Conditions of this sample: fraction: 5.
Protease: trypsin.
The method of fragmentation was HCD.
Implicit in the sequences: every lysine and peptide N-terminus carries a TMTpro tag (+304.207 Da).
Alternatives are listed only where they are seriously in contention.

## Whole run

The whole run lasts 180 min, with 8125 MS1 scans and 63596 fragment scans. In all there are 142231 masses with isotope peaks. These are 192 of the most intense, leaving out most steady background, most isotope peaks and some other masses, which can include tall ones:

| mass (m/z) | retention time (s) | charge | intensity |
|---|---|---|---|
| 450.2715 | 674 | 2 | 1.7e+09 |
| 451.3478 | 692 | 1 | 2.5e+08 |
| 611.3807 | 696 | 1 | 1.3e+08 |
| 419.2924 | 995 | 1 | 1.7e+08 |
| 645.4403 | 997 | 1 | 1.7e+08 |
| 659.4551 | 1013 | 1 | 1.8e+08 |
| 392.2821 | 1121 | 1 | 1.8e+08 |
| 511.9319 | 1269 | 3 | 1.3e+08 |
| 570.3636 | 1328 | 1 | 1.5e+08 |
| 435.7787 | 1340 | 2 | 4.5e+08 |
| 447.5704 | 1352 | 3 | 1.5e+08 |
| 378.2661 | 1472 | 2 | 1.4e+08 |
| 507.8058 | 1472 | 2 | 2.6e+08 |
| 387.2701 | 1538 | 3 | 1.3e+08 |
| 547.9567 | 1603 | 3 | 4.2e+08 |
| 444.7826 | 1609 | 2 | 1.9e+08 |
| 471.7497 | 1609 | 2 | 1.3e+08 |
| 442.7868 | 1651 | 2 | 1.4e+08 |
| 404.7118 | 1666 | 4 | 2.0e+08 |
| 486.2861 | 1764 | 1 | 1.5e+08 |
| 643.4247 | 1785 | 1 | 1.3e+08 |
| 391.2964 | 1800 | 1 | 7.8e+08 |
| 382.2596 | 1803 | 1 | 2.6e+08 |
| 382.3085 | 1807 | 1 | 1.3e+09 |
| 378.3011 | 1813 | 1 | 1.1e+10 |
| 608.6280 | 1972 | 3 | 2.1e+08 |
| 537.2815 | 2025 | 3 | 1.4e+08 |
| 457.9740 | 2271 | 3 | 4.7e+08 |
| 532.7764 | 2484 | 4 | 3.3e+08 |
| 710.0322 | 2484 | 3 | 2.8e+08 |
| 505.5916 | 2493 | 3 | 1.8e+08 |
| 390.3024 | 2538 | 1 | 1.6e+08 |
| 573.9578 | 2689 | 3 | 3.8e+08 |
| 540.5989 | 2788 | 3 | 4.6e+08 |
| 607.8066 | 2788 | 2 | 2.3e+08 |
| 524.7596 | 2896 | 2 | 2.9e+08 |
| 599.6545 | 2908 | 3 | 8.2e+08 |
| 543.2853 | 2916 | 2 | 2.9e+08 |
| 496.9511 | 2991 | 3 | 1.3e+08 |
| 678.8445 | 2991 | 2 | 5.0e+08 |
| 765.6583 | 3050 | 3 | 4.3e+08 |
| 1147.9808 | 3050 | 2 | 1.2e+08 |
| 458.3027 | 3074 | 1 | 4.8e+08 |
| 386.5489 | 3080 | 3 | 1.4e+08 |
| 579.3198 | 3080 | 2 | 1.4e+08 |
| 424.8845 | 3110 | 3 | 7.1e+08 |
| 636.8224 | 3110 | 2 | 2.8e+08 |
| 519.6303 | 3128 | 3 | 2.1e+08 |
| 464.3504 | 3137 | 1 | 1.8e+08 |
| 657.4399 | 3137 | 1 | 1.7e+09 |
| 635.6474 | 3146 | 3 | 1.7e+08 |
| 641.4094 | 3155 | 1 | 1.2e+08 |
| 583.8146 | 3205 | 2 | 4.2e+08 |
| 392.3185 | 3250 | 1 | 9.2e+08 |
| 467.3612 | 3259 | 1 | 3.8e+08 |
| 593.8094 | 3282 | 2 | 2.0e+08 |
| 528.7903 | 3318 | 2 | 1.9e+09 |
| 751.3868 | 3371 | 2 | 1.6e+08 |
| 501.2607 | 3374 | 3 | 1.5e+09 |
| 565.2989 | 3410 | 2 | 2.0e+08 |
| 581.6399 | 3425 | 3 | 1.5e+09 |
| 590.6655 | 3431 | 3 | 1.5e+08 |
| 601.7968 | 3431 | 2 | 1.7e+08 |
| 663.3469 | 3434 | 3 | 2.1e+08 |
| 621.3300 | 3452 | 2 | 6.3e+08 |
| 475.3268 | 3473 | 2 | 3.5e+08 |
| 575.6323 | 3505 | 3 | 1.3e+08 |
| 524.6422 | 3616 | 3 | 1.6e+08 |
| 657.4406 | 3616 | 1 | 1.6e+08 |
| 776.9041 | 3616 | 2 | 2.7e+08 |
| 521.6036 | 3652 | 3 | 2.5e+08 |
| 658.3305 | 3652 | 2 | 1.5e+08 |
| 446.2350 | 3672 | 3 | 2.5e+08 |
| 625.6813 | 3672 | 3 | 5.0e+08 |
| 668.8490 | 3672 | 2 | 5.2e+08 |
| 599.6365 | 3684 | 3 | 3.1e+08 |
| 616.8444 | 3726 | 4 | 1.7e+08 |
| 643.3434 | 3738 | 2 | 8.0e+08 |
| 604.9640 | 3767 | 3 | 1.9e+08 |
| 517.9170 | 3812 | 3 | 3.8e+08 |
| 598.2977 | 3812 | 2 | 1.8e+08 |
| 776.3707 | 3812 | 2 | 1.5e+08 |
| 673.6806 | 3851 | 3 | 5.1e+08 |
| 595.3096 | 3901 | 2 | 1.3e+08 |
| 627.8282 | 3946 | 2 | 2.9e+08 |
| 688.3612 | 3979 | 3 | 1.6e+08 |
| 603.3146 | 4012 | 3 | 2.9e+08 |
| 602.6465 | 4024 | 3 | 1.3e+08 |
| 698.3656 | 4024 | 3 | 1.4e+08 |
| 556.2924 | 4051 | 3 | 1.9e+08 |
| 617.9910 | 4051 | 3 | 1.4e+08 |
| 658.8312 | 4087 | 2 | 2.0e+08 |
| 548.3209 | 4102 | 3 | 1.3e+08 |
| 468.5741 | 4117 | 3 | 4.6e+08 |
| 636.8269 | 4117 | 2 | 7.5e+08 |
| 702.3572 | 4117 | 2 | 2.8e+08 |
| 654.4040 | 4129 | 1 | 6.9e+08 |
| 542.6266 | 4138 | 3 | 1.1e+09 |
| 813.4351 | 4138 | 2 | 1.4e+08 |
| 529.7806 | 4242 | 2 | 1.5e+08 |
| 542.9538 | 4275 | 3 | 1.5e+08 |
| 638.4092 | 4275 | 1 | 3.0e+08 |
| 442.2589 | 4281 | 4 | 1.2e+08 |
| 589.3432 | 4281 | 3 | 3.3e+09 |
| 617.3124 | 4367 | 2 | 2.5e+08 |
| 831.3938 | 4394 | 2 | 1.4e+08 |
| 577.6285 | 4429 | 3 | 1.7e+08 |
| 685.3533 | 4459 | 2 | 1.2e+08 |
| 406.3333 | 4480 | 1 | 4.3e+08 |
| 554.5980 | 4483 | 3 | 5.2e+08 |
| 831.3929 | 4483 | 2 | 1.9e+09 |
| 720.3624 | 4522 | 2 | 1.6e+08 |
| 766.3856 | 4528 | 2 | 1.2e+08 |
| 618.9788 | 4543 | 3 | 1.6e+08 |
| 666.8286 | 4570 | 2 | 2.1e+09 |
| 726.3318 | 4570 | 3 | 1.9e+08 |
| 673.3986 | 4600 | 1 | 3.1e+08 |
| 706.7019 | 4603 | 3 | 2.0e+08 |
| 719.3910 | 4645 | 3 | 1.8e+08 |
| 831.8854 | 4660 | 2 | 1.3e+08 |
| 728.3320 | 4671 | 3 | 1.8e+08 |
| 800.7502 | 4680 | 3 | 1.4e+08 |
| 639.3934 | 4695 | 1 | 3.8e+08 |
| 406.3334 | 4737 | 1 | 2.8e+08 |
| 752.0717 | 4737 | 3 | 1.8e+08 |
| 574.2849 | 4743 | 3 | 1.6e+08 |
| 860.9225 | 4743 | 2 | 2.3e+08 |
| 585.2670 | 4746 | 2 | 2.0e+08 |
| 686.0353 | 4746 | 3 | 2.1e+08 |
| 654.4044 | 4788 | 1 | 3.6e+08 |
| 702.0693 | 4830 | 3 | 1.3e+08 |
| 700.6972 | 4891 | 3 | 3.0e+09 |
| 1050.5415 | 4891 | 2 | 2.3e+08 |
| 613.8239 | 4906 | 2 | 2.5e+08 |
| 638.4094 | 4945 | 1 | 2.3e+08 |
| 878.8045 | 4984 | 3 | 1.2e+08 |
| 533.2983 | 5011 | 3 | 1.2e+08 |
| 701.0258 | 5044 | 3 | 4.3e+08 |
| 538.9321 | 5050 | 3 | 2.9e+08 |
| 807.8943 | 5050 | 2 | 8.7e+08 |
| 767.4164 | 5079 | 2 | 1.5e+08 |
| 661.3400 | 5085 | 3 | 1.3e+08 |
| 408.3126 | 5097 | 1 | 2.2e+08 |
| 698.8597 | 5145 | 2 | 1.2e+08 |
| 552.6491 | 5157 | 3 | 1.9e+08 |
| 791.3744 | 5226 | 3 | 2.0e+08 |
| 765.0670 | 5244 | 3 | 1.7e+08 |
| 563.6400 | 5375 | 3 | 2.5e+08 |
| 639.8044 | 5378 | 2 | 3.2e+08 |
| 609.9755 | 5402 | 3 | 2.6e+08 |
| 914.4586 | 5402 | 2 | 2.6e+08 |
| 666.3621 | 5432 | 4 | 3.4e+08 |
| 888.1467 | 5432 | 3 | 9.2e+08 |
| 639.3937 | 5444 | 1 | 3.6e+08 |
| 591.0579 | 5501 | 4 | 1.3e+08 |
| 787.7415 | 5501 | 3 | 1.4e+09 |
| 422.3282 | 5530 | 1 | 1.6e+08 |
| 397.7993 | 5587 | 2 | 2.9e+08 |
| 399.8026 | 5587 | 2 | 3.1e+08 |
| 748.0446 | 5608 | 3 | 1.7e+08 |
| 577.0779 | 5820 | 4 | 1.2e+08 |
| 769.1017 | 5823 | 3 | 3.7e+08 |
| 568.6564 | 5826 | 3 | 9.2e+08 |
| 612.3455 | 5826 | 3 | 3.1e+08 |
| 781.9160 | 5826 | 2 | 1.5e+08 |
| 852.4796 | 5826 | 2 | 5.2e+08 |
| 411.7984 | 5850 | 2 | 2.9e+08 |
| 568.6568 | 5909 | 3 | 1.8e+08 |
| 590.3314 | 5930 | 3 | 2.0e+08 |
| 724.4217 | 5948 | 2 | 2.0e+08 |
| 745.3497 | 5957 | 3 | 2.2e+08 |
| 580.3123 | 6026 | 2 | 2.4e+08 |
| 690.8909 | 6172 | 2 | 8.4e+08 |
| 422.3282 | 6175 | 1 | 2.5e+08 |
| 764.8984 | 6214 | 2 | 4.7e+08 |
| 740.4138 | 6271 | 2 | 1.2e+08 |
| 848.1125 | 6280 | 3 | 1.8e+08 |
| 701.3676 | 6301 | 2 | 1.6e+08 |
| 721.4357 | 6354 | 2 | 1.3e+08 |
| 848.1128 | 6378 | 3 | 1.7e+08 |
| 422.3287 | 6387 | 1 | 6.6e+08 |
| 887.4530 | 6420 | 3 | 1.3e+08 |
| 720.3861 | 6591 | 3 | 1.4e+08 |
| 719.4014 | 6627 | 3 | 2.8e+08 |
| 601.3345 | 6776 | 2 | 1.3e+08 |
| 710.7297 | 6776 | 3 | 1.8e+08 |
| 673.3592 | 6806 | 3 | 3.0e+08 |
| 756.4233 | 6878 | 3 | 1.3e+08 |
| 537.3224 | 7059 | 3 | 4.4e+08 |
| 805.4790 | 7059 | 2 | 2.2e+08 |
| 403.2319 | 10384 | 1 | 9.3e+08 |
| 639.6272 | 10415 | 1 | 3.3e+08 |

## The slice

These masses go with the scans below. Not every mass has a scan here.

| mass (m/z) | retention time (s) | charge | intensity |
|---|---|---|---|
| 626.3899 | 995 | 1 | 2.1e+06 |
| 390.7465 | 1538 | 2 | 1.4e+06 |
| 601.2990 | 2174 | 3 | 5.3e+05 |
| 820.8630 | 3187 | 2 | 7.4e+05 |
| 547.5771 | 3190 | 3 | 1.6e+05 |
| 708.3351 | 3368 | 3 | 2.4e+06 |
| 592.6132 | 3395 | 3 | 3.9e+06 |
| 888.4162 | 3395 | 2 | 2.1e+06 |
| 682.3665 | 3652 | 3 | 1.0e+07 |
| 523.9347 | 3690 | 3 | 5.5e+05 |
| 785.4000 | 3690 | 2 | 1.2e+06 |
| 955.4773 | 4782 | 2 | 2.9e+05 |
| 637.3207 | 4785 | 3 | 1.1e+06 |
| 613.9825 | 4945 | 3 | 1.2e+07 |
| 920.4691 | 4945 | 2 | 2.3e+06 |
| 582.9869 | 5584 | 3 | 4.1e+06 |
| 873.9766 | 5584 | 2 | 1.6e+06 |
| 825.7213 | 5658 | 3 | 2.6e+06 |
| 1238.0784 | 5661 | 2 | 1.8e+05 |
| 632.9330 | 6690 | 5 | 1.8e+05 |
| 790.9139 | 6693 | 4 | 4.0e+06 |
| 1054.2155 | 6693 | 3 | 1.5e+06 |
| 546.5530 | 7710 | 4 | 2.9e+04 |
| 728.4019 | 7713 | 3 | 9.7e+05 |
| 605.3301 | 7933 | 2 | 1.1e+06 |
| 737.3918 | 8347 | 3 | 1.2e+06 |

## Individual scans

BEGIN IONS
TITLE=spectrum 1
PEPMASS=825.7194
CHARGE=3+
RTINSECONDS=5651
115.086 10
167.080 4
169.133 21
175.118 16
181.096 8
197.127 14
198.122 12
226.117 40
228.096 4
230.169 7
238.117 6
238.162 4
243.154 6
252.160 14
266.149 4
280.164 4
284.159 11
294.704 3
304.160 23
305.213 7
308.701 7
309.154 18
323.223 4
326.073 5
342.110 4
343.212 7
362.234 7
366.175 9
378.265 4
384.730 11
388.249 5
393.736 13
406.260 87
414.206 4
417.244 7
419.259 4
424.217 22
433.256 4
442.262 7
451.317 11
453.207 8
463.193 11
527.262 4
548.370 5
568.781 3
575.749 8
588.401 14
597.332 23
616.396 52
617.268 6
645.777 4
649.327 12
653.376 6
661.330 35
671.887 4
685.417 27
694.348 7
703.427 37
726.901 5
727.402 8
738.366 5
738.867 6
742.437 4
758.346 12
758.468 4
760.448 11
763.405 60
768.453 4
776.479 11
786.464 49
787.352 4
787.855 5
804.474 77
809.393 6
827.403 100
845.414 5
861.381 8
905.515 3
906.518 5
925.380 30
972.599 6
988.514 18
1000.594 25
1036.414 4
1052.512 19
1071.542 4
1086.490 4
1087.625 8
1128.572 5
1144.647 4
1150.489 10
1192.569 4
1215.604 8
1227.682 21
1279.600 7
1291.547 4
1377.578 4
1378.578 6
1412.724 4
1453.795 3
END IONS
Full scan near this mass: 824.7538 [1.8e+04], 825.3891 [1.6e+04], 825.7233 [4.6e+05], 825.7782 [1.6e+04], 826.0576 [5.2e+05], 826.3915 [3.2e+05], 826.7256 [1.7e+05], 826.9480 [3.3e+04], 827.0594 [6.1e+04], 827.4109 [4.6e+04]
Fragment annotation: 175.12 is y1 +R | 304.16 is y2 +E | 417.24 is y3 +I | 661.33 is y5 +PM[+15.9949] | 925.38 is y7 +PS[+79.9663] | 463.19 is y7++ | 1150.49 is y9 +PQ | 575.75 is y9++ | 406.26 is b1 +T | 616.40 is b3 +PI | 703.43 is b4 +S | 804.47 is b5 +T | 1000.59 is b7 +PV | 1087.63 is b8 +S | 1144.65 is b9 +G | 597.33 is y5-CH4SO | 827.40 is y7-H3PO4 | 861.38 is y7-CH4SO | 414.21 is y7-H3PO4++ | 1036.41 is y8-NH3 | 1052.51 is y9-H3PO4 | 1086.49 is y9-CH4SO | 617.27 is y10-H3PO4++ | 645.78 is y11-H3PO4++ | 1377.58 is y12-H3PO4 | 787.35 is y14-H3PO4++ | 685.42 is b4-H2O | 786.46 is b5-H2O | 1227.68 is b10-H3PO4 | 378.27 is a1 | 588.40 is a3 | 776.48 is a5 | 972.60 is a7 | 169.13 is int(PV-CO) | 197.13 is int(PV) | 198.12 is int(PQ-CO) | 226.12 is int(PQ) | 266.15 is int(PVS-H2O) | 284.16 is int(PVS) | 326.07 is int(SGT[+79.9663]) | 305.21 is tag ion | 787.86 is y14-H3PO4++ M+1 | 1378.58 is y12-H3PO4 M+1
Best candidate: TPISTPVSGT[+79.9663]PQPS[+79.9663]PM[+15.9949]IER (prob. 0.99)

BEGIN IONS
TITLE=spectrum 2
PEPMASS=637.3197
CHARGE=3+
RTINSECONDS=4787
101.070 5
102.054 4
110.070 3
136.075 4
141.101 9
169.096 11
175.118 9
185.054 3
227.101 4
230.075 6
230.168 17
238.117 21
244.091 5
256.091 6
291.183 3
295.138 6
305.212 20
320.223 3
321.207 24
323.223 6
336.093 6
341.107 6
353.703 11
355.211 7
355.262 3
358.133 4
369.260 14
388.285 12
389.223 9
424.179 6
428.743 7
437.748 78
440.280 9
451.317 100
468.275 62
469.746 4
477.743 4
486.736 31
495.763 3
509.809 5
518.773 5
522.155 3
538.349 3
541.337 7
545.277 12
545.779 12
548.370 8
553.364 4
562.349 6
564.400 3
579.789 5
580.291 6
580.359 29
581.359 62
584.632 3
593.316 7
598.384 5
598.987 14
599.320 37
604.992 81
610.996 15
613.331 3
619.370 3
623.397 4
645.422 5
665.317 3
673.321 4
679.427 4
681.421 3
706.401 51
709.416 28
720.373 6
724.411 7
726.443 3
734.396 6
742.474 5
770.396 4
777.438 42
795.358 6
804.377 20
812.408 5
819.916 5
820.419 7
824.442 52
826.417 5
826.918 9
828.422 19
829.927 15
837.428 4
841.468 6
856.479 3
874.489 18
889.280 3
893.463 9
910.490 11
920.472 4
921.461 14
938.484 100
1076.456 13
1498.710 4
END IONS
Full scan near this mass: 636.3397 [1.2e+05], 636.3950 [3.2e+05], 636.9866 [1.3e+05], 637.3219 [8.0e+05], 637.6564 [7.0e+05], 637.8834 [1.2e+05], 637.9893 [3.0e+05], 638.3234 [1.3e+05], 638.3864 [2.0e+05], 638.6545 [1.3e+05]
Fragment annotation: 451.32 is y1 +K | 580.36 is y2 +E | 804.38 is y4 +S[+79.9663]G | 486.74 is y6++ +PA | 468.28 is b1 +Y | 581.36 is b2 +L | 709.42 is b3 +Q | 824.44 is b4 +D | 938.48 is b5 +N | 562.35 is y2-H2O | 619.37 is y3-H2O | 706.40 is y4-H3PO4 | 353.70 is y4-H3PO4++ | 777.44 is y5-H3PO4 | 389.22 is y5-H3PO4++ | 874.49 is y6-H3PO4 | 437.75 is y6-H3PO4++ | 920.47 is b5-H2O | 921.46 is b5-NH3 | 440.28 is a1 | 553.36 is a2 | 681.42 is a3 | 910.49 is a5 | 141.10 is int(PA-CO) | 169.10 is int(PA) | 230.08 is int(DN) | 244.09 is int(QD) | 336.09 is int(PAS[+79.9663]) | 358.13 is int(QDN) | 522.16 is int(PAS[+79.9663]GE) | 101.07 is immonium Q | 102.05 is immonium E | 136.08 is immonium Y | 305.21 is tag ion
Best candidate: YLQDNPAS[+79.9663]GEK (prob. 0.95)

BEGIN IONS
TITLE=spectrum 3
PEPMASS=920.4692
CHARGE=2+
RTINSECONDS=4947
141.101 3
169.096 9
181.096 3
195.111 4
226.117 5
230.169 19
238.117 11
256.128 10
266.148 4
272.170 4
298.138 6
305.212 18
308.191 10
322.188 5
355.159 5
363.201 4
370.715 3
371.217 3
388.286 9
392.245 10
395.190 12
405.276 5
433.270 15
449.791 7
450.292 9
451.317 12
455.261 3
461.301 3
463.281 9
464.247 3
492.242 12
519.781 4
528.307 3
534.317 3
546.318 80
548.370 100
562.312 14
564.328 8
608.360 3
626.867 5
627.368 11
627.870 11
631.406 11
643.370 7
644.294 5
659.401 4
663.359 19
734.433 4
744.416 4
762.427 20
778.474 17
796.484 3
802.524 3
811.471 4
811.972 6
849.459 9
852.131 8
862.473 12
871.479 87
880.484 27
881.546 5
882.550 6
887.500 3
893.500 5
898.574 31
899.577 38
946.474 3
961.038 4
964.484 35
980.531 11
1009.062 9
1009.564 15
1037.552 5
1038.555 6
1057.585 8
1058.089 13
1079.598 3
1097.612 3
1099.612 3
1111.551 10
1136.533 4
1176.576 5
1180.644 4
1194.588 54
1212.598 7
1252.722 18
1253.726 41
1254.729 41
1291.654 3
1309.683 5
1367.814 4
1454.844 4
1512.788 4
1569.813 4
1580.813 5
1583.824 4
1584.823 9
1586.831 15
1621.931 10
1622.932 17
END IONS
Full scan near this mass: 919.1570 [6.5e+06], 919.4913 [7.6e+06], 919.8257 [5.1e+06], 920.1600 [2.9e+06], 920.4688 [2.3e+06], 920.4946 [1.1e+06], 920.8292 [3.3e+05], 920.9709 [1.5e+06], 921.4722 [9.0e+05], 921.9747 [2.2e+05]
Fragment annotation: 451.32 is y1 +K | 548.37 is y2 +P | 433.27 is b1 +Q | 562.31 is b2 +E | 663.36 is b3 +T | 762.43 is b4 +V | 849.46 is b5 +S | 964.48 is b6 +D | 1111.55 is b7 +F | 631.41 is y3-H3PO4 | 778.47 is y4-H3PO4 | 893.50 is y5-H3PO4 | 980.53 is y6-H3PO4 | 1079.60 is y7-H3PO4 | 1180.64 is y8-H3PO4 | 1309.68 is y9-H3PO4 | 744.42 is b4-H2O | 946.47 is b6-H2O | 1194.59 is b8-H3PO4 | 405.28 is a1 | 534.32 is a2 | 734.43 is a4 | 871.48 is prec-H3PO4++ | 305.21 is tag ion
Best candidate: QETVSDFT[+79.9663]PK (prob. 0.99)

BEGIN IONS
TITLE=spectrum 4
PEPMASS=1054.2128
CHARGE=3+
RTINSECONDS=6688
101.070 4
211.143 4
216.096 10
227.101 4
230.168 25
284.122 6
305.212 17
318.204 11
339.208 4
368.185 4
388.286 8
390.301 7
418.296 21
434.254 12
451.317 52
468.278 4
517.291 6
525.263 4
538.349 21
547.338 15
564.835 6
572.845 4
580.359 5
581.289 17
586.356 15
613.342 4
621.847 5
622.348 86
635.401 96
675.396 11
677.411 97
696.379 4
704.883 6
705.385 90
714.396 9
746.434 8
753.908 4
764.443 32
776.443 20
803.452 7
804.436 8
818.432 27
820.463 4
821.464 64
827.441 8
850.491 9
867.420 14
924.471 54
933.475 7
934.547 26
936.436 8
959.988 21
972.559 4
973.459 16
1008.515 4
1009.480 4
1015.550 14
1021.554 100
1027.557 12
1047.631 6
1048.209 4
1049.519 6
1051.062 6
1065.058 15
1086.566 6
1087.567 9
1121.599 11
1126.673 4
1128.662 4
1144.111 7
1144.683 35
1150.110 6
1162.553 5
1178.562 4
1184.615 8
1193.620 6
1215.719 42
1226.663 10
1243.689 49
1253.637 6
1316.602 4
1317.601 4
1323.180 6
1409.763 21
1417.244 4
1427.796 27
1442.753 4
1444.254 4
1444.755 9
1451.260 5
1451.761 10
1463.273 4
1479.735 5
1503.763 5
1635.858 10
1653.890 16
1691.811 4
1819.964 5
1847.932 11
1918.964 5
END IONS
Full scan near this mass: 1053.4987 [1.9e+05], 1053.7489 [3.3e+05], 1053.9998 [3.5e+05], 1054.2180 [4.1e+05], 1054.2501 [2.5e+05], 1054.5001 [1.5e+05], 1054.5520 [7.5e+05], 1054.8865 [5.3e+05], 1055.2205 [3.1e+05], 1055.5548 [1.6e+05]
Fragment annotation: 451.32 is y1 +K | 580.36 is y2 +E | 677.41 is y3 +P | 339.21 is y3++ | 764.44 is y4 +S | 821.46 is y5 +G | 934.55 is y6 +L | 1047.63 is y7 +L | 1144.68 is y8 +P | 572.85 is y8++ | 1215.72 is y9 +A | 1427.80 is y11 +PD | 714.40 is y11++ | 1653.89 is y13 +PE | 418.30 is b1 +L | 547.34 is b2 +E | 675.40 is b3 +Q | 776.44 is b4 +T | 972.56 is b6 +PV | 1128.66 is b7 +R | 564.84 is b7++ | 1243.69 is b8 +D | 622.35 is b8++ | 867.42 is b12++ | 973.46 is b14++ +PD | 746.43 is y4-H2O | 803.45 is y5-H2O | 804.44 is y5-NH3 | 1126.67 is y8-H2O | 1819.96 is y15-H3PO4 | 1144.11 is y19-H3PO4++ | 1323.18 is y22-H3PO4++ | 1226.66 is b8-NH3 | 613.34 is b8-H2O++ | 1409.76 is b10-H3PO4 | 705.39 is b10-H3PO4++ | 753.91 is b11-H3PO4++ | 1635.86 is b12-H3PO4 | 818.43 is b12-H3PO4++ | 1847.93 is b14-H3PO4 | 924.47 is b14-H3PO4++ | 1918.96 is b15-H3PO4 | 959.99 is b15-H3PO4++ | 1008.52 is b16-H3PO4++ | 1065.06 is b17-H3PO4++ | 1121.60 is b18-H3PO4++ | 1150.11 is b19-H3PO4++ | 1193.62 is b20-H3PO4++ | 390.30 is a1 | 1021.55 is prec-H3PO4+++ | 1048.21 is prec-H2O+++ | 211.14 is int(PL) | 227.10 is int(PE) | 284.12 is int(PDA) | 468.28 is int(PLLGS) | 101.07 is immonium Q | 305.21 is tag ion
Best candidate: LEQTPVRDPS[+79.9663]PEPDAPLLGSPEK (prob. 0.99)

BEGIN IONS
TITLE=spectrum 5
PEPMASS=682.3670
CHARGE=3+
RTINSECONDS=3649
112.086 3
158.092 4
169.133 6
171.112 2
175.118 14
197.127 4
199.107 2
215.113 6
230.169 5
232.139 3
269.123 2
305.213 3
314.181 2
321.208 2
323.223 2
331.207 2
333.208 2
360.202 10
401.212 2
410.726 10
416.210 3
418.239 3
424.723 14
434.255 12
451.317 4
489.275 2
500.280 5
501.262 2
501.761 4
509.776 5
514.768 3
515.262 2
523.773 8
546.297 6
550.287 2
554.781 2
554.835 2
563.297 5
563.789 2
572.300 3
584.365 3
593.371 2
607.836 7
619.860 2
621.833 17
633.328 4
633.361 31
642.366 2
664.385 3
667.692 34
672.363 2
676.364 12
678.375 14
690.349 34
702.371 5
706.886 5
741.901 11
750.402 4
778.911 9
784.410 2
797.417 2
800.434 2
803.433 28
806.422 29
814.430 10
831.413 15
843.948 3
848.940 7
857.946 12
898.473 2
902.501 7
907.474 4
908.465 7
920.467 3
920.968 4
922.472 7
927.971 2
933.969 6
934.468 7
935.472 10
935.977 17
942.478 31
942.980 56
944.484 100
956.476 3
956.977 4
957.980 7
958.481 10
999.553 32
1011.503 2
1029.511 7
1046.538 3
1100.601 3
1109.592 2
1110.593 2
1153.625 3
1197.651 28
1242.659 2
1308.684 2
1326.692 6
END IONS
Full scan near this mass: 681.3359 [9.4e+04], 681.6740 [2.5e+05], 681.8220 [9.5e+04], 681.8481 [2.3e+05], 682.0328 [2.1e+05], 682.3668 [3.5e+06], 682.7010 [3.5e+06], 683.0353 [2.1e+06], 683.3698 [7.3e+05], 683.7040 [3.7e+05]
Fragment annotation: 175.12 is y1 +R | 232.14 is y2 +G | 331.21 is y3 +V | 418.24 is y4 +S | 489.28 is y5 +A | 546.30 is y6 +G | 633.33 is y7 +S | 690.35 is y8 +G | 803.43 is y9 +L | 902.50 is y10 +V | 999.55 is y11 +P | 500.28 is y11++ | 1100.60 is y12 +T | 1197.65 is y13 +P | 1326.69 is y14 +E | 741.90 is y15++ +R | 806.42 is y16++ +E | 434.26 is b1 +E | 563.30 is b2 +E | 360.20 is b3++ +R | 424.72 is b4++ +E | 1046.54 is b6 +PT | 523.77 is b6++ | 572.30 is b7++ +P | 1242.66 is b8 +V | 621.83 is b8++ | 678.38 is b9++ +L | 706.89 is b10++ +G | 750.40 is b11++ +S | 778.91 is b12++ +G | 814.43 is b13++ +A | 857.95 is b14++ +S | 907.47 is b15++ +V | 158.09 is y1-NH3 | 215.11 is y2-NH3 | 314.18 is y3-NH3 | 401.21 is y4-NH3 | 1308.68 is y14-H2O | 797.42 is y16-H2O++ | 702.37 is b3-NH3 | 831.41 is b4-NH3 | 416.21 is b4-NH3++ | 1029.51 is b6-NH3 | 514.77 is b6-H2O++ | 515.26 is b6-NH3++ | 563.79 is b7-NH3++ | 848.94 is b14-H2O++ | 898.47 is b15-H2O++ | 676.36 is prec-H2O+++ | 169.13 is int(PV-CO) | 171.11 is int(LG) | 197.13 is int(PV) | 199.11 is int(PT) | 112.09 is immonium R-NH3 | 305.21 is tag ion
Best candidate: EEREPTPVLGSGASVGR (prob. 0.99)

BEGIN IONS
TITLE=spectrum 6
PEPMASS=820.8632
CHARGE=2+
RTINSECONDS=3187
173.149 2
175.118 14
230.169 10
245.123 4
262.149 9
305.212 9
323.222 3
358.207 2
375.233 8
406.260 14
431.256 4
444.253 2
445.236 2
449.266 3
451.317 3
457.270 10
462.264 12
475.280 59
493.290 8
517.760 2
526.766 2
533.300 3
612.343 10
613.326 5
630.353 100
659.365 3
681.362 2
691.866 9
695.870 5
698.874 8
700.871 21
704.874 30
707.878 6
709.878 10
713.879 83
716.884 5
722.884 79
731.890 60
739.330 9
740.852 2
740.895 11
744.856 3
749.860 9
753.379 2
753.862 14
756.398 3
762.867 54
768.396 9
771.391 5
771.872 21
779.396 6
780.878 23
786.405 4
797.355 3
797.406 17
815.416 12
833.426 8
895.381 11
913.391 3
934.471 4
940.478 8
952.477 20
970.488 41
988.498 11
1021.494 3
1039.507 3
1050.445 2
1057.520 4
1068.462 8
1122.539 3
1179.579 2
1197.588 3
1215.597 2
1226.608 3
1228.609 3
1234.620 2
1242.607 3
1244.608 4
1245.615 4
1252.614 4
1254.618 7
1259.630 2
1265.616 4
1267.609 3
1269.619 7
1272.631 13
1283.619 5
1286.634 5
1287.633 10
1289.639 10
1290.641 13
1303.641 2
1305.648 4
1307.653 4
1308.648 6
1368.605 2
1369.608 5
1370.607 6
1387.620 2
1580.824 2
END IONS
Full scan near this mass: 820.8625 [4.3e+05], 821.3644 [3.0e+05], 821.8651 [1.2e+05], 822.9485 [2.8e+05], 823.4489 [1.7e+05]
Fragment annotation: 175.12 is y1 +R | 262.15 is y2 +S | 375.23 is y3 +L | 462.26 is y4 +S | 533.30 is y5 +A | 630.35 is y6 +P | 797.36 is y7 +S[+79.9663] | 1068.46 is y10 +PSS | 406.26 is b1 +T | 245.12 is y2-NH3 | 358.21 is y3-NH3 | 444.25 is y4-H2O | 445.24 is y4-NH3 | 612.34 is y6-H2O | 613.33 is y6-NH3 | 786.41 is y8-H3PO4 | 970.49 is y10-H3PO4 | 1050.45 is y10-H2O | 475.28 is b2-H3PO4 | 659.37 is b4-H3PO4 | 739.33 is b4-H2O | 913.39 is b6-H3PO4 | 771.87 is prec-H3PO4++ | 305.21 is tag ion
Best candidate: TS[+79.9663]PSSS[+79.9663]PASLSR (prob. 0.95)

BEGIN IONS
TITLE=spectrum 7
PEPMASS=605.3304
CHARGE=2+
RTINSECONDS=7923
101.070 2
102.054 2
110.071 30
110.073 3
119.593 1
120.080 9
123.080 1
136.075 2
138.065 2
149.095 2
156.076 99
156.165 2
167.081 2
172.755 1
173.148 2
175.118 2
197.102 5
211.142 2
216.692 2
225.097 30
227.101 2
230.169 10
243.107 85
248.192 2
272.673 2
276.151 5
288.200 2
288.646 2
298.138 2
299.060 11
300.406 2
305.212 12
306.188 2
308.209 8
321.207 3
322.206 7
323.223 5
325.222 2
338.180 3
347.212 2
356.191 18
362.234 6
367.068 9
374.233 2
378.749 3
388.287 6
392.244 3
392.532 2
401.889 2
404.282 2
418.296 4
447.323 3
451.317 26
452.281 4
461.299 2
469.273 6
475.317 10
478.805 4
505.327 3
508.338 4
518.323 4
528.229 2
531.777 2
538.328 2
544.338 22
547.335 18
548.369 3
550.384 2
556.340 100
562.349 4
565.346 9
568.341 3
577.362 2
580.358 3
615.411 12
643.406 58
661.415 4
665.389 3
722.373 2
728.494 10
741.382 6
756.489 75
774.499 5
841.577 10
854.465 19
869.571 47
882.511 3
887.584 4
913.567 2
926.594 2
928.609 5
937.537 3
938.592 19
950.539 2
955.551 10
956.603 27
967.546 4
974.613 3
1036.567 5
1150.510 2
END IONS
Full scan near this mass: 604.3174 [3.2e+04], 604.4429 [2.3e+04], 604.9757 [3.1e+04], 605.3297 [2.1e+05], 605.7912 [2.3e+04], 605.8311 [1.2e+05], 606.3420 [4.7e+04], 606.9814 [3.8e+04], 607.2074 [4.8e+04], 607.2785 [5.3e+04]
Fragment annotation: 156.08 is y1 +H | 243.11 is y2 +S | 356.19 is y3 +L | 469.27 is y4 +L | 568.34 is y5 +V | 362.23 is b1 +G | 475.32 is b2 +L | 741.38 is b4 +S[+79.9663]V | 854.47 is b5 +L | 967.55 is b6 +L | 138.07 is y1-H2O | 225.10 is y2-H2O | 338.18 is y3-H2O | 544.34 is b3-H3PO4 | 643.41 is b4-H3PO4 | 756.49 is b5-H3PO4 | 869.57 is b6-H3PO4 | 956.60 is b7-H3PO4 | 1036.57 is b7-H2O | 447.32 is a2 | 556.34 is prec-H3PO4++ | 110.07 is immonium H | 305.21 is tag ion
Best candidate: GLS[+79.9663]VLLSH (prob. 0.99)

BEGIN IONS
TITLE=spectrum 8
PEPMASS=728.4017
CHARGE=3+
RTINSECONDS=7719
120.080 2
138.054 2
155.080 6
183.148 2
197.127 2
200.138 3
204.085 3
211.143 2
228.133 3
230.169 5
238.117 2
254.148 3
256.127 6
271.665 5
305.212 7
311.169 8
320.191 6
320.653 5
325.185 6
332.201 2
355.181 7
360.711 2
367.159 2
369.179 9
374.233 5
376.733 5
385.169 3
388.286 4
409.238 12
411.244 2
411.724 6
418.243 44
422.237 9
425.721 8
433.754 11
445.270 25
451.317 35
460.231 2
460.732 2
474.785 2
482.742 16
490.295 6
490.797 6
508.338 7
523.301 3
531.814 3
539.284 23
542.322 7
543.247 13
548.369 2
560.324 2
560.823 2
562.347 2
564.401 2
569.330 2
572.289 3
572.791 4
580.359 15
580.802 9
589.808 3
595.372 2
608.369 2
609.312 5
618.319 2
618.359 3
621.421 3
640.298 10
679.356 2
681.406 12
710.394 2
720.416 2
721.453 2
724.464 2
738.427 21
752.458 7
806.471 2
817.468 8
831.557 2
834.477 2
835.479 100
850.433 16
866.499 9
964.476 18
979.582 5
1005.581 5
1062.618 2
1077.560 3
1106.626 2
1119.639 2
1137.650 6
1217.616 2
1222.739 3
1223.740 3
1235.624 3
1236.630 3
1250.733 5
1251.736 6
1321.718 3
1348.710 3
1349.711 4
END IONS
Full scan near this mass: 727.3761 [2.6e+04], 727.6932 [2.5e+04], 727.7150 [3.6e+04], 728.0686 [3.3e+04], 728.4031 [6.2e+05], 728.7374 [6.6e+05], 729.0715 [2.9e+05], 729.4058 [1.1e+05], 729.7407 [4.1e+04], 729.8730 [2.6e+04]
Fragment annotation: 451.32 is y1 +K | 580.36 is y2 +E | 681.41 is y3 +T | 738.43 is y4 +G | 835.48 is y5 +P | 418.24 is y5++ | 474.79 is y6++ +L | 1005.58 is y7 +G | 1106.63 is y8 +T | 543.25 is b2 +S[+79.9663]A | 640.30 is b3 +P | 850.43 is b5 +PL | 964.48 is b6 +N | 1077.56 is b7 +L | 1235.62 is b9 +TG | 1348.71 is b10 +L | 562.35 is y2-H2O | 332.20 is y3-H2O++ | 720.42 is y4-H2O | 360.71 is y4-H2O++ | 817.47 is y5-H2O | 409.24 is y5-H2O++ | 445.27 is b2-H3PO4 | 542.32 is b3-H3PO4 | 752.46 is b5-H3PO4 | 866.50 is b6-H3PO4 | 979.58 is b7-H3PO4 | 1137.65 is b9-H3PO4 | 1217.62 is b9-H2O | 1250.73 is b10-H3PO4 | 155.08 is int(PG) | 183.15 is int(PL-CO) | 200.14 is int(LN-CO) | 211.14 is int(PL) | 228.13 is int(LN) | 238.12 is int(PGT-H2O) | 256.13 is int(PGT) | 325.19 is int(PLN) | 385.17 is int(PGTE) | 422.24 is int(PPLN) | 305.21 is tag ion | 1236.63 is b9 M+1 | 1251.74 is b10-H3PO4 M+1 | 1349.71 is b10 M+1
Best candidate: S[+79.9663]APPLNLTGLPGTEK (prob. 0.99)

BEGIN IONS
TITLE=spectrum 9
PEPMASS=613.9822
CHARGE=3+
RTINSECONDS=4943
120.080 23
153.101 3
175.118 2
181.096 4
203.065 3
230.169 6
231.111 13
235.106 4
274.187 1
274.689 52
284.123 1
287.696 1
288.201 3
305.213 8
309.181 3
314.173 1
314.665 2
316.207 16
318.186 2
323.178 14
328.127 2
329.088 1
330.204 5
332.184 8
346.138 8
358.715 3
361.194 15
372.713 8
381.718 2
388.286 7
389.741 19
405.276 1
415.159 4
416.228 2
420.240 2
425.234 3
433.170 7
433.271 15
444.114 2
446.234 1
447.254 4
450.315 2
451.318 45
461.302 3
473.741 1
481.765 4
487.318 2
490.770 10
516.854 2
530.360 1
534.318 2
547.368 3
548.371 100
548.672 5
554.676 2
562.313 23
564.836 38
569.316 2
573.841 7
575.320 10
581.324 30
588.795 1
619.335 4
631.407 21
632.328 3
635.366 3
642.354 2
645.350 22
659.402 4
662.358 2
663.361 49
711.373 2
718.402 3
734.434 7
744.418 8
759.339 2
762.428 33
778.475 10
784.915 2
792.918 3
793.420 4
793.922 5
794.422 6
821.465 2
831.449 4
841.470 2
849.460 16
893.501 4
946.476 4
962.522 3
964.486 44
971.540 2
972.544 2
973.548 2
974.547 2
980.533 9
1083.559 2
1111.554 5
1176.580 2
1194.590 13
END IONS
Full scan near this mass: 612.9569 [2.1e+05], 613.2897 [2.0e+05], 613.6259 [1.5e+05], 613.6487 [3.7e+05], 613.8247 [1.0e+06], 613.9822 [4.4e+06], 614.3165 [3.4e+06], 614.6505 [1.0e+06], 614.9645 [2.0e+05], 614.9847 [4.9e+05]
The same neutral mass as scan 3, in a different charge state and at about the same time. The peaks in common include scan 3's b2, b3, b4, b5, b6, b7, y1 and y2.
Fragment annotation: 451.32 is y1 +K | 548.37 is y2 +P | 274.69 is y2++ | 433.27 is b1 +Q | 562.31 is b2 +E | 663.36 is b3 +T | 762.43 is b4 +V | 849.46 is b5 +S | 964.49 is b6 +D | 1111.55 is b7 +F | 530.36 is y2-H2O | 631.41 is y3-H3PO4 | 711.37 is y3-H2O | 316.21 is y3-H3PO4++ | 778.48 is y4-H3PO4 | 389.74 is y4-H3PO4++ | 893.50 is y5-H3PO4 | 447.25 is y5-H3PO4++ | 980.53 is y6-H3PO4 | 490.77 is y6-H3PO4++ | 645.35 is b3-H2O | 744.42 is b4-H2O | 831.45 is b5-H2O | 946.48 is b6-H2O | 1194.59 is b8-H3PO4 | 405.28 is a1 | 534.32 is a2 | 635.37 is a3 | 734.43 is a4 | 821.47 is a5 | 1083.56 is a7 | 581.32 is prec-H3PO4+++ | 203.07 is int(SD) | 329.09 is int(FT[+79.9663]) | 444.11 is int(DFT[+79.9663]) | 120.08 is immonium F | 305.21 is tag ion
Best candidate: QETVSDFT[+79.9663]PK (prob. 0.99)

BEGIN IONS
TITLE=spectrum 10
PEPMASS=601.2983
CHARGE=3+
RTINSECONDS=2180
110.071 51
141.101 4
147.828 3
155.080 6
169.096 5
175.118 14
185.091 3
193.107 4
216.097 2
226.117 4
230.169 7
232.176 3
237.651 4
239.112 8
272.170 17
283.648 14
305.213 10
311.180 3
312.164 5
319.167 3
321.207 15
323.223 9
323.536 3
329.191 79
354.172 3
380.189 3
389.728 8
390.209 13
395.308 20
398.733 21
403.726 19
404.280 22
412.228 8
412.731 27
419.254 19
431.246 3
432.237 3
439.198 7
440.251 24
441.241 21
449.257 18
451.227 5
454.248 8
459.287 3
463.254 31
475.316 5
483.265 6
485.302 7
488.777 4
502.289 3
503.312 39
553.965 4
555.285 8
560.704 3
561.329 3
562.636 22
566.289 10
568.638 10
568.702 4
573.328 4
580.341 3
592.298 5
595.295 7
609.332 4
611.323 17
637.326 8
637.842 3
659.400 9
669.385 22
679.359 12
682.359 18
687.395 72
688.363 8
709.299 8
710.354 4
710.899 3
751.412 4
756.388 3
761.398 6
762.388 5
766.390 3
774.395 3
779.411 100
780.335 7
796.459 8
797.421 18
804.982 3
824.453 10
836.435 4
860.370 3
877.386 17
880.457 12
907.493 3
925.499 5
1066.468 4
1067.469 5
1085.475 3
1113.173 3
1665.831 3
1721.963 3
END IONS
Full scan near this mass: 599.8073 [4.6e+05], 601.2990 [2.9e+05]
Fragment annotation: 175.12 is y1 +R | 329.19 is y3 +PG | 709.30 is y7 | 780.34 is y8 +A | 877.39 is y9 +P | 439.20 is y9++ | 503.31 is b2 +PT | 687.40 is b4 +PS | 824.45 is b5 +H | 412.73 is b5++ | 925.50 is b6 +T | 463.25 is b6++ | 611.32 is b10++ | 311.18 is y3-H2O | 312.16 is y3-NH3 | 412.23 is y4-H3PO4 | 483.27 is y5-H3PO4 | 682.36 is y8-H3PO4 | 779.41 is y9-H3PO4 | 390.21 is y9-H3PO4++ | 880.46 is y10-H3PO4 | 485.30 is b2-H2O | 669.39 is b4-H2O | 403.73 is b5-H2O++ | 907.49 is b6-H2O | 454.25 is b6-H2O++ | 637.84 is b11-H2O++ | 688.36 is b12-H3PO4++ | 475.32 is a2 | 659.40 is a4 | 796.46 is a5 | 568.64 is prec-H3PO4+++ | 595.30 is prec-H2O+++ | 141.10 is int(PA-CO) | 155.08 is int(PG) | 169.10 is int(PA) | 185.09 is int(PS) | 226.12 is int(PAG) | 239.11 is int(HT) | 110.07 is immonium H | 305.21 is tag ion
Best candidate: PTPSHTPAGAAT[+79.9663]PGR (prob. 0.99)

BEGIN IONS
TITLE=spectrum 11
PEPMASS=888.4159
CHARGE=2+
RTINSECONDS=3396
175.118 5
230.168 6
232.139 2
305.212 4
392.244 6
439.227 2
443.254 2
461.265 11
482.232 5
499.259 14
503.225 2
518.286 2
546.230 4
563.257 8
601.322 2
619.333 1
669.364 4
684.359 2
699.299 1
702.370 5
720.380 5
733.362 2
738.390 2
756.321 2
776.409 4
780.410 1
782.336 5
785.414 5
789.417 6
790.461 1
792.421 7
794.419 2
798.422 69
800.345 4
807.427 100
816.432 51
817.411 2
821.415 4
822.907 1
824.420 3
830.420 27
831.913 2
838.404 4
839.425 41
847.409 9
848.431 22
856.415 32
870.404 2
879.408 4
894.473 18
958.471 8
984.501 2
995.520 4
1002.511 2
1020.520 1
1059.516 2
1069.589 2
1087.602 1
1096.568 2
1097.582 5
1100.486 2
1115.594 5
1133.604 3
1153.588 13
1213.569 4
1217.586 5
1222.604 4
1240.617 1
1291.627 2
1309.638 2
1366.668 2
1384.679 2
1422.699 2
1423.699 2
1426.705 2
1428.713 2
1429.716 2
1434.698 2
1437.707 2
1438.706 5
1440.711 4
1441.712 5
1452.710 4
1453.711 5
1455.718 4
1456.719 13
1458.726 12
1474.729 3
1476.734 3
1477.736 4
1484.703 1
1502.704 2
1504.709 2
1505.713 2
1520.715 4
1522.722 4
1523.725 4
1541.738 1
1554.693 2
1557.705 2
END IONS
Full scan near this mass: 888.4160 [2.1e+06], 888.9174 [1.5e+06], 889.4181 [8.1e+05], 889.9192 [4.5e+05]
Fragment annotation: 175.12 is y1 +R | 563.26 is y5 | 733.36 is y7 +GL | 958.47 is y9 +PQ | 1059.52 is y10 +T | 1217.59 is y12 +GT | 392.24 is b1 +S | 1100.49 is b8 | 1213.57 is b9 +L | 499.26 is y5-CH4SO | 546.23 is y5-NH3 | 669.36 is y7-CH4SO | 894.47 is y9-CH4SO | 995.52 is y10-CH4SO | 1096.57 is y11-CH4SO | 1153.59 is y12-CH4SO | 461.27 is b2-H3PO4 | 518.29 is b3-H3PO4 | 619.33 is b4-H3PO4 | 699.30 is b4-H2O | 720.38 is b5-H3PO4 | 800.35 is b5-H2O | 1002.51 is b8-H3PO4 | 1115.59 is b9-H3PO4 | 839.43 is prec-H3PO4++ | 856.42 is prec-CH4SO++ | 879.41 is prec-H2O++ | 305.21 is tag ion
Best candidate: SS[+79.9663]GTTPQGLPGSM[+15.9949]R (prob. 0.95)

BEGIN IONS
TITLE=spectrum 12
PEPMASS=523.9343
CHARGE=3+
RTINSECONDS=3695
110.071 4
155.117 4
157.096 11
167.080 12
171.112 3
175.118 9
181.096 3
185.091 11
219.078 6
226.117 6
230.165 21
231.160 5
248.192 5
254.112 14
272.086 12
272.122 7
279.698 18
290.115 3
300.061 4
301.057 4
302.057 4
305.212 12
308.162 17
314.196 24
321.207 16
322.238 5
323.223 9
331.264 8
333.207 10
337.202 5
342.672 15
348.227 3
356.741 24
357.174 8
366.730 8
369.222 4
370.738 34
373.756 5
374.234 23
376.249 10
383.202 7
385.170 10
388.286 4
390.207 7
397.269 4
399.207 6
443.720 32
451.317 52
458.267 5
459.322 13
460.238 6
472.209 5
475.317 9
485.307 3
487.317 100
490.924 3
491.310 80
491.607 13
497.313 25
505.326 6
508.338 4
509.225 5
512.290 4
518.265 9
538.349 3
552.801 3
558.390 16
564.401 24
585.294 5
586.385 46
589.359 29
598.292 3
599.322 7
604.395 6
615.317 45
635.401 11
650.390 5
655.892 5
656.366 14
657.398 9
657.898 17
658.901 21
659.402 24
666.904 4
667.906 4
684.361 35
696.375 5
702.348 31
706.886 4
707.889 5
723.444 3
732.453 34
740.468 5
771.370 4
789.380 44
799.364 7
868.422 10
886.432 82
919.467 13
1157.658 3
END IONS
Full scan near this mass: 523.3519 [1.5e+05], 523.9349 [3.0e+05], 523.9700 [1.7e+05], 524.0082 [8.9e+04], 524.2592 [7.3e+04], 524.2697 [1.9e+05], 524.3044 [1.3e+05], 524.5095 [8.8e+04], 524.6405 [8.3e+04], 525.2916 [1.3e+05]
Fragment annotation: 175.12 is y1 +R | 390.21 is y3 +SQ | 518.27 is y4 +Q | 615.32 is y5 +P | 308.16 is y5++ | 702.35 is y6 +S | 789.38 is y7 +S | 886.43 is y8 +P | 443.72 is y8++ | 472.21 is b1 +S[+79.9663] | 585.29 is b2 +I | 684.36 is b3 +V | 598.29 is y5-NH3 | 342.67 is y6-H2O++ | 771.37 is y7-H2O | 868.42 is y8-H2O | 487.32 is b2-H3PO4 | 586.39 is b3-H3PO4 | 656.37 is a3 | 254.11 is int(PSS-H2O) | 272.12 is int(PSS) | 305.21 is tag ion
Best candidate: S[+79.9663]IVPSSPQSQR (prob. 0.99)

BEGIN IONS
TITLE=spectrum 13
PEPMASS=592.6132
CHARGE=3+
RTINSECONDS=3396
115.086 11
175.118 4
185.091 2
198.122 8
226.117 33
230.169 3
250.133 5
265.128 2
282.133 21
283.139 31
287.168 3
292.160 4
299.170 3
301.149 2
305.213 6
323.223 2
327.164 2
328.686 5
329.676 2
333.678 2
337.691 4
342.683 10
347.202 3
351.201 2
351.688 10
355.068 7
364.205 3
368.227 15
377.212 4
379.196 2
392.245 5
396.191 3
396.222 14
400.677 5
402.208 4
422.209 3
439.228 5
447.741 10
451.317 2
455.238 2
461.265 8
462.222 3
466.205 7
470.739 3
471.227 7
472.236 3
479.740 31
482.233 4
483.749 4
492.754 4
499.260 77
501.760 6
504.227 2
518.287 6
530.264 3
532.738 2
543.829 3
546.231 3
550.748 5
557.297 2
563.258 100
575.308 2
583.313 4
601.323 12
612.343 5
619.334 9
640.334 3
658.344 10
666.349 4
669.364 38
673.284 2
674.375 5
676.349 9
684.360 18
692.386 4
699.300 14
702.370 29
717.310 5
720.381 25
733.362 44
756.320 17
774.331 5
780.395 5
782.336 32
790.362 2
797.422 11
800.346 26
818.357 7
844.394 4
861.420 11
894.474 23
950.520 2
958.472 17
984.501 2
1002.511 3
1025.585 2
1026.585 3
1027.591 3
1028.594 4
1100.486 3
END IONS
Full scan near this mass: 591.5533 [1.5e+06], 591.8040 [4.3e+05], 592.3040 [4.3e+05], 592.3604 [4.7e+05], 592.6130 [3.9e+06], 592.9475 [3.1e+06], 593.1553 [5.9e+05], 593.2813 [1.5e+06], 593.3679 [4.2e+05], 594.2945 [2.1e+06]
The same neutral mass as scan 11, in a different charge state and at about the same time. Shared peaks include scan 11's b1, b8, y1, y5, y7 and y9.
Fragment annotation: 175.12 is y1 +R | 466.21 is y4 +GSM[+15.9949] | 563.26 is y5 +P | 282.13 is y5++ | 733.36 is y7 +GL | 861.42 is y8 +Q | 958.47 is y9 +P | 479.74 is y9++ | 530.26 is y10++ +T | 392.25 is b1 +S | 717.31 is b4 +S[+79.9663]GT | 818.36 is b5 +T | 1100.49 is b8 +PQG | 402.21 is y4-CH4SO | 499.26 is y5-CH4SO | 546.23 is y5-NH3 | 250.13 is y5-CH4SO++ | 612.34 is y6-CH4SO | 669.36 is y7-CH4SO | 797.42 is y8-CH4SO | 844.39 is y8-NH3 | 422.21 is y8-H2O++ | 894.47 is y9-CH4SO | 447.74 is y9-CH4SO++ | 470.74 is y9-H2O++ | 471.23 is y9-NH3++ | 461.27 is b2-H3PO4 | 518.29 is b3-H3PO4 | 619.33 is b4-H3PO4 | 699.30 is b4-H2O | 720.38 is b5-H3PO4 | 800.35 is b5-H2O | 1002.51 is b8-H3PO4 | 790.36 is a5 | 198.12 is int(PQ-CO) | 226.12 is int(PQ) | 283.14 is int(PQG) | 299.17 is int(QGL) | 327.16 is int(TPQ) | 396.22 is int(PQGL) | 305.21 is tag ion
Best candidate: SS[+79.9663]GTTPQGLPGSM[+15.9949]R (prob. 0.95)

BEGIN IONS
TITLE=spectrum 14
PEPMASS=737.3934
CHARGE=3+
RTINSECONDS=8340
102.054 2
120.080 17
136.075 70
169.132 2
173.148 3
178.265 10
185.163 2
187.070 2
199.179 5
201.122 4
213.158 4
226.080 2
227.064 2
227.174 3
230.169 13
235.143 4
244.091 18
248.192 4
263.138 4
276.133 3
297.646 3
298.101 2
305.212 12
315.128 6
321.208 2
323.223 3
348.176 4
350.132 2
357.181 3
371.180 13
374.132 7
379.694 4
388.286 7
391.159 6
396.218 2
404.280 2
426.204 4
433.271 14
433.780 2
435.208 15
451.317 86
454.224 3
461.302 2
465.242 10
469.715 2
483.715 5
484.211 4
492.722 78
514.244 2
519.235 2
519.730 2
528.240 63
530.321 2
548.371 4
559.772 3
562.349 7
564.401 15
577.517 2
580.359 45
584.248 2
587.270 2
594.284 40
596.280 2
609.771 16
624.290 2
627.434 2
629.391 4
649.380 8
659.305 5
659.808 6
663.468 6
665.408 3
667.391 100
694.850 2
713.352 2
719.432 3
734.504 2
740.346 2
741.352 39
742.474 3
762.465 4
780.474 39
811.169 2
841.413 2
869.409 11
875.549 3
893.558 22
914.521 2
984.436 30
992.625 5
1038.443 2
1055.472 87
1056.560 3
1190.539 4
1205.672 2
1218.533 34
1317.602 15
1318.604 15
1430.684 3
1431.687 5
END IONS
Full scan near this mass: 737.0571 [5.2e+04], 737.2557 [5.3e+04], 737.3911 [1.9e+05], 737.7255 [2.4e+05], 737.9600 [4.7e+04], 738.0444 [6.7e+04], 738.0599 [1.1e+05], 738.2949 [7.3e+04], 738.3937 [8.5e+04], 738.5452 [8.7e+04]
Fragment annotation: 451.32 is y1 +K | 564.40 is y2 +L | 780.47 is y4 +TD | 893.56 is y5 +L | 992.63 is y6 +V | 1218.53 is b7 | 1317.60 is b8 +V | 1430.68 is b9 +L | 762.47 is y4-H2O | 875.55 is y5-H2O | 102.05 is immonium E | 120.08 is immonium F | 305.21 is tag ion | 1318.60 is b8 M+1
Best candidate: FENGT[+79.9663]WVVLTDLK (prob. 0.40); alternatively other (prob. 0.60)

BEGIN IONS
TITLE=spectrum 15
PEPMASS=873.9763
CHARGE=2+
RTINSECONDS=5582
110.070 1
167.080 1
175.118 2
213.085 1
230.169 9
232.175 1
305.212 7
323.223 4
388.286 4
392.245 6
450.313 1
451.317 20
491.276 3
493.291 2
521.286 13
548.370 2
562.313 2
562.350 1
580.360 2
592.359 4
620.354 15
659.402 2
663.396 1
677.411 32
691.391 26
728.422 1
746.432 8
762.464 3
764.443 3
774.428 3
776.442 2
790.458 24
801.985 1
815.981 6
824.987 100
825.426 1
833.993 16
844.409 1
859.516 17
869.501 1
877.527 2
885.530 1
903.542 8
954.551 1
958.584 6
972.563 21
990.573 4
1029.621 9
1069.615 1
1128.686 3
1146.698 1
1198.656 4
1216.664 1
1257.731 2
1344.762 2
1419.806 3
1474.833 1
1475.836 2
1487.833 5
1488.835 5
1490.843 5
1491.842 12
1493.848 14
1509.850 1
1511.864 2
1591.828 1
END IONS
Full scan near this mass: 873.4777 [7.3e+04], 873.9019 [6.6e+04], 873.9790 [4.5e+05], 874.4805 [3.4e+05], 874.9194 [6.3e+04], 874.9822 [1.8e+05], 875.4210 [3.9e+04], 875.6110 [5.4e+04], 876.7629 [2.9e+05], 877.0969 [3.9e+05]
Fragment annotation: 451.32 is y1 +K | 580.36 is y2 +E | 677.41 is y3 +P | 844.41 is y4 +S[+79.9663] | 392.25 is b1 +S | 521.29 is b2 +E | 620.35 is b3 +V | 691.39 is b4 +A | 790.46 is b5 +V | 903.54 is b6 +L | 562.35 is y2-H2O | 659.40 is y3-H2O | 746.43 is y4-H3PO4 | 859.52 is y5-H3PO4 | 958.58 is y6-H3PO4 | 1029.62 is y7-H3PO4 | 1128.69 is y8-H3PO4 | 1257.73 is y9-H3PO4 | 885.53 is b6-H2O | 972.56 is b7-H3PO4 | 1069.62 is b8-H3PO4 | 1198.66 is b9-H3PO4 | 493.29 is a2 | 592.36 is a3 | 663.40 is a4 | 762.46 is a5 | 824.99 is prec-H3PO4++ | 305.21 is tag ion
Best candidate: SEVAVLS[+79.9663]PEK (prob. 0.99)

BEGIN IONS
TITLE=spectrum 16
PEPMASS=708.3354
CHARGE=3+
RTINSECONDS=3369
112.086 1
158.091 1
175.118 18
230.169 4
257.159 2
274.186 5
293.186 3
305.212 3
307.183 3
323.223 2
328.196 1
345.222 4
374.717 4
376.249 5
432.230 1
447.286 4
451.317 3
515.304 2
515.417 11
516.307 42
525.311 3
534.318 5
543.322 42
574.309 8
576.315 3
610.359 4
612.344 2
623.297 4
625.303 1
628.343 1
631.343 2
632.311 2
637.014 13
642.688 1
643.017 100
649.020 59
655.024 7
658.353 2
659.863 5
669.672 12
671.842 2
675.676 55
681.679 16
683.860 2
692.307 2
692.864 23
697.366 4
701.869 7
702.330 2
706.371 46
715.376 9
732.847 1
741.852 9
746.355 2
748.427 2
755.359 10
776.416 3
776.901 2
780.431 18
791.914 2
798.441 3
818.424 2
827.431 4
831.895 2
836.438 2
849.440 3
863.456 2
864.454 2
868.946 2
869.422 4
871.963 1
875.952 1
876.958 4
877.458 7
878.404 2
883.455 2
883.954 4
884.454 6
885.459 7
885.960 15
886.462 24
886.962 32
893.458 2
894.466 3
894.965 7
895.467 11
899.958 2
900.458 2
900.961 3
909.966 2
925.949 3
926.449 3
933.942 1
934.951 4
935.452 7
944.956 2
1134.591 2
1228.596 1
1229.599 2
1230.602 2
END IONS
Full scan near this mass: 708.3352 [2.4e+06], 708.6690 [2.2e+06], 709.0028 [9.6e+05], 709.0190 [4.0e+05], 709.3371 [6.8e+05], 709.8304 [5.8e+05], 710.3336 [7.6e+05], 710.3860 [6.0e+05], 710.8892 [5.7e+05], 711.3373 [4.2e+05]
Fragment annotation: 175.12 is y1 +R | 274.19 is y2 +V | 345.22 is y3 +A | 543.32 is y5 +PT | 878.40 is y8 +PAS[+79.9663] | 625.30 is y11++ +SQR | 755.36 is y13++ +PY | 376.25 is b1 +A | 447.29 is b2 +A | 623.30 is b8++ | 158.09 is y1-NH3 | 257.16 is y2-NH3 | 328.20 is y3-NH3 | 525.31 is y5-H2O | 612.34 is y6-H3PO4 | 692.31 is y6-H2O | 780.43 is y8-H3PO4 | 576.32 is y11-H3PO4++ | 706.37 is y13-H3PO4++ | 746.36 is y13-H2O++ | 516.31 is b3-H3PO4 | 776.42 is b5-H3PO4 | 863.46 is b6-H3PO4 | 574.31 is b8-H3PO4++ | 658.35 is b10-H3PO4++ | 741.85 is b11-H3PO4++ | 925.95 is b15-H3PO4++ | 675.68 is prec-H3PO4+++ | 702.33 is prec-H2O+++ | 632.31 is int(PYSQR) | 112.09 is immonium R-NH3 | 305.21 is tag ion | 864.45 is b6-H3PO4 M+1 | 926.45 is b15-H3PO4++ M+1
Best candidate: AAS[+79.9663]PYSQRPAS[+79.9663]PTAVR (prob. 0.99)

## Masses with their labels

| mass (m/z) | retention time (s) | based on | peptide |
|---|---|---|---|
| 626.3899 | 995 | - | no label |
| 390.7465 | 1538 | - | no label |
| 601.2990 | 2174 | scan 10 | PTPSHTPAGAAT[+79.9663]PGR |
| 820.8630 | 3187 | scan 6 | TS[+79.9663]PSSS[+79.9663]PASLSR |
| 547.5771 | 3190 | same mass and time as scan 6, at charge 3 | TS[+79.9663]PSSS[+79.9663]PASLSR |
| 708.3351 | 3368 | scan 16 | AAS[+79.9663]PYSQRPAS[+79.9663]PTAVR |
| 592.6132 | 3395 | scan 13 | SS[+79.9663]GTTPQGLPGSM[+15.9949]R |
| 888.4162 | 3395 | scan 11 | SS[+79.9663]GTTPQGLPGSM[+15.9949]R |
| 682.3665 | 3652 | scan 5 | EEREPTPVLGSGASVGR |
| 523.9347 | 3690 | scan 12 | S[+79.9663]IVPSSPQSQR |
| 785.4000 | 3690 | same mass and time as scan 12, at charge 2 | S[+79.9663]IVPSSPQSQR |
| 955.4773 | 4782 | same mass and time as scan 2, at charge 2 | YLQDNPAS[+79.9663]GEK |
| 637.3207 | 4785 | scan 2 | YLQDNPAS[+79.9663]GEK |
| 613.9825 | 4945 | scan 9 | QETVSDFT[+79.9663]PK |
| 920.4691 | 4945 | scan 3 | QETVSDFT[+79.9663]PK |
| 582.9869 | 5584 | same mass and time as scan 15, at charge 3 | SEVAVLS[+79.9663]PEK |
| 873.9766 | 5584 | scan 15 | SEVAVLS[+79.9663]PEK |
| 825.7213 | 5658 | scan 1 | TPISTPVSGT[+79.9663]PQPS[+79.9663]PM[+15.9949]IER |
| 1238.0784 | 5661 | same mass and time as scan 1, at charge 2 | TPISTPVSGT[+79.9663]PQPS[+79.9663]PM[+15.9949]IER |
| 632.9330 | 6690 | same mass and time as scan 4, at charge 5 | LEQTPVRDPS[+79.9663]PEPDAPLLGSPEK |
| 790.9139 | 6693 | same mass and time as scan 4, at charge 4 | LEQTPVRDPS[+79.9663]PEPDAPLLGSPEK |
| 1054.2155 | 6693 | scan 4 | LEQTPVRDPS[+79.9663]PEPDAPLLGSPEK |
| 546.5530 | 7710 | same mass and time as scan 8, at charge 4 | S[+79.9663]APPLNLTGLPGTEK |
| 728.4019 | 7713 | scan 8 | S[+79.9663]APPLNLTGLPGTEK |
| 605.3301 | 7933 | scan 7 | GLS[+79.9663]VLLSH |
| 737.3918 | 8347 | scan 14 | FENGT[+79.9663]WVVLTDLK (only a guess) |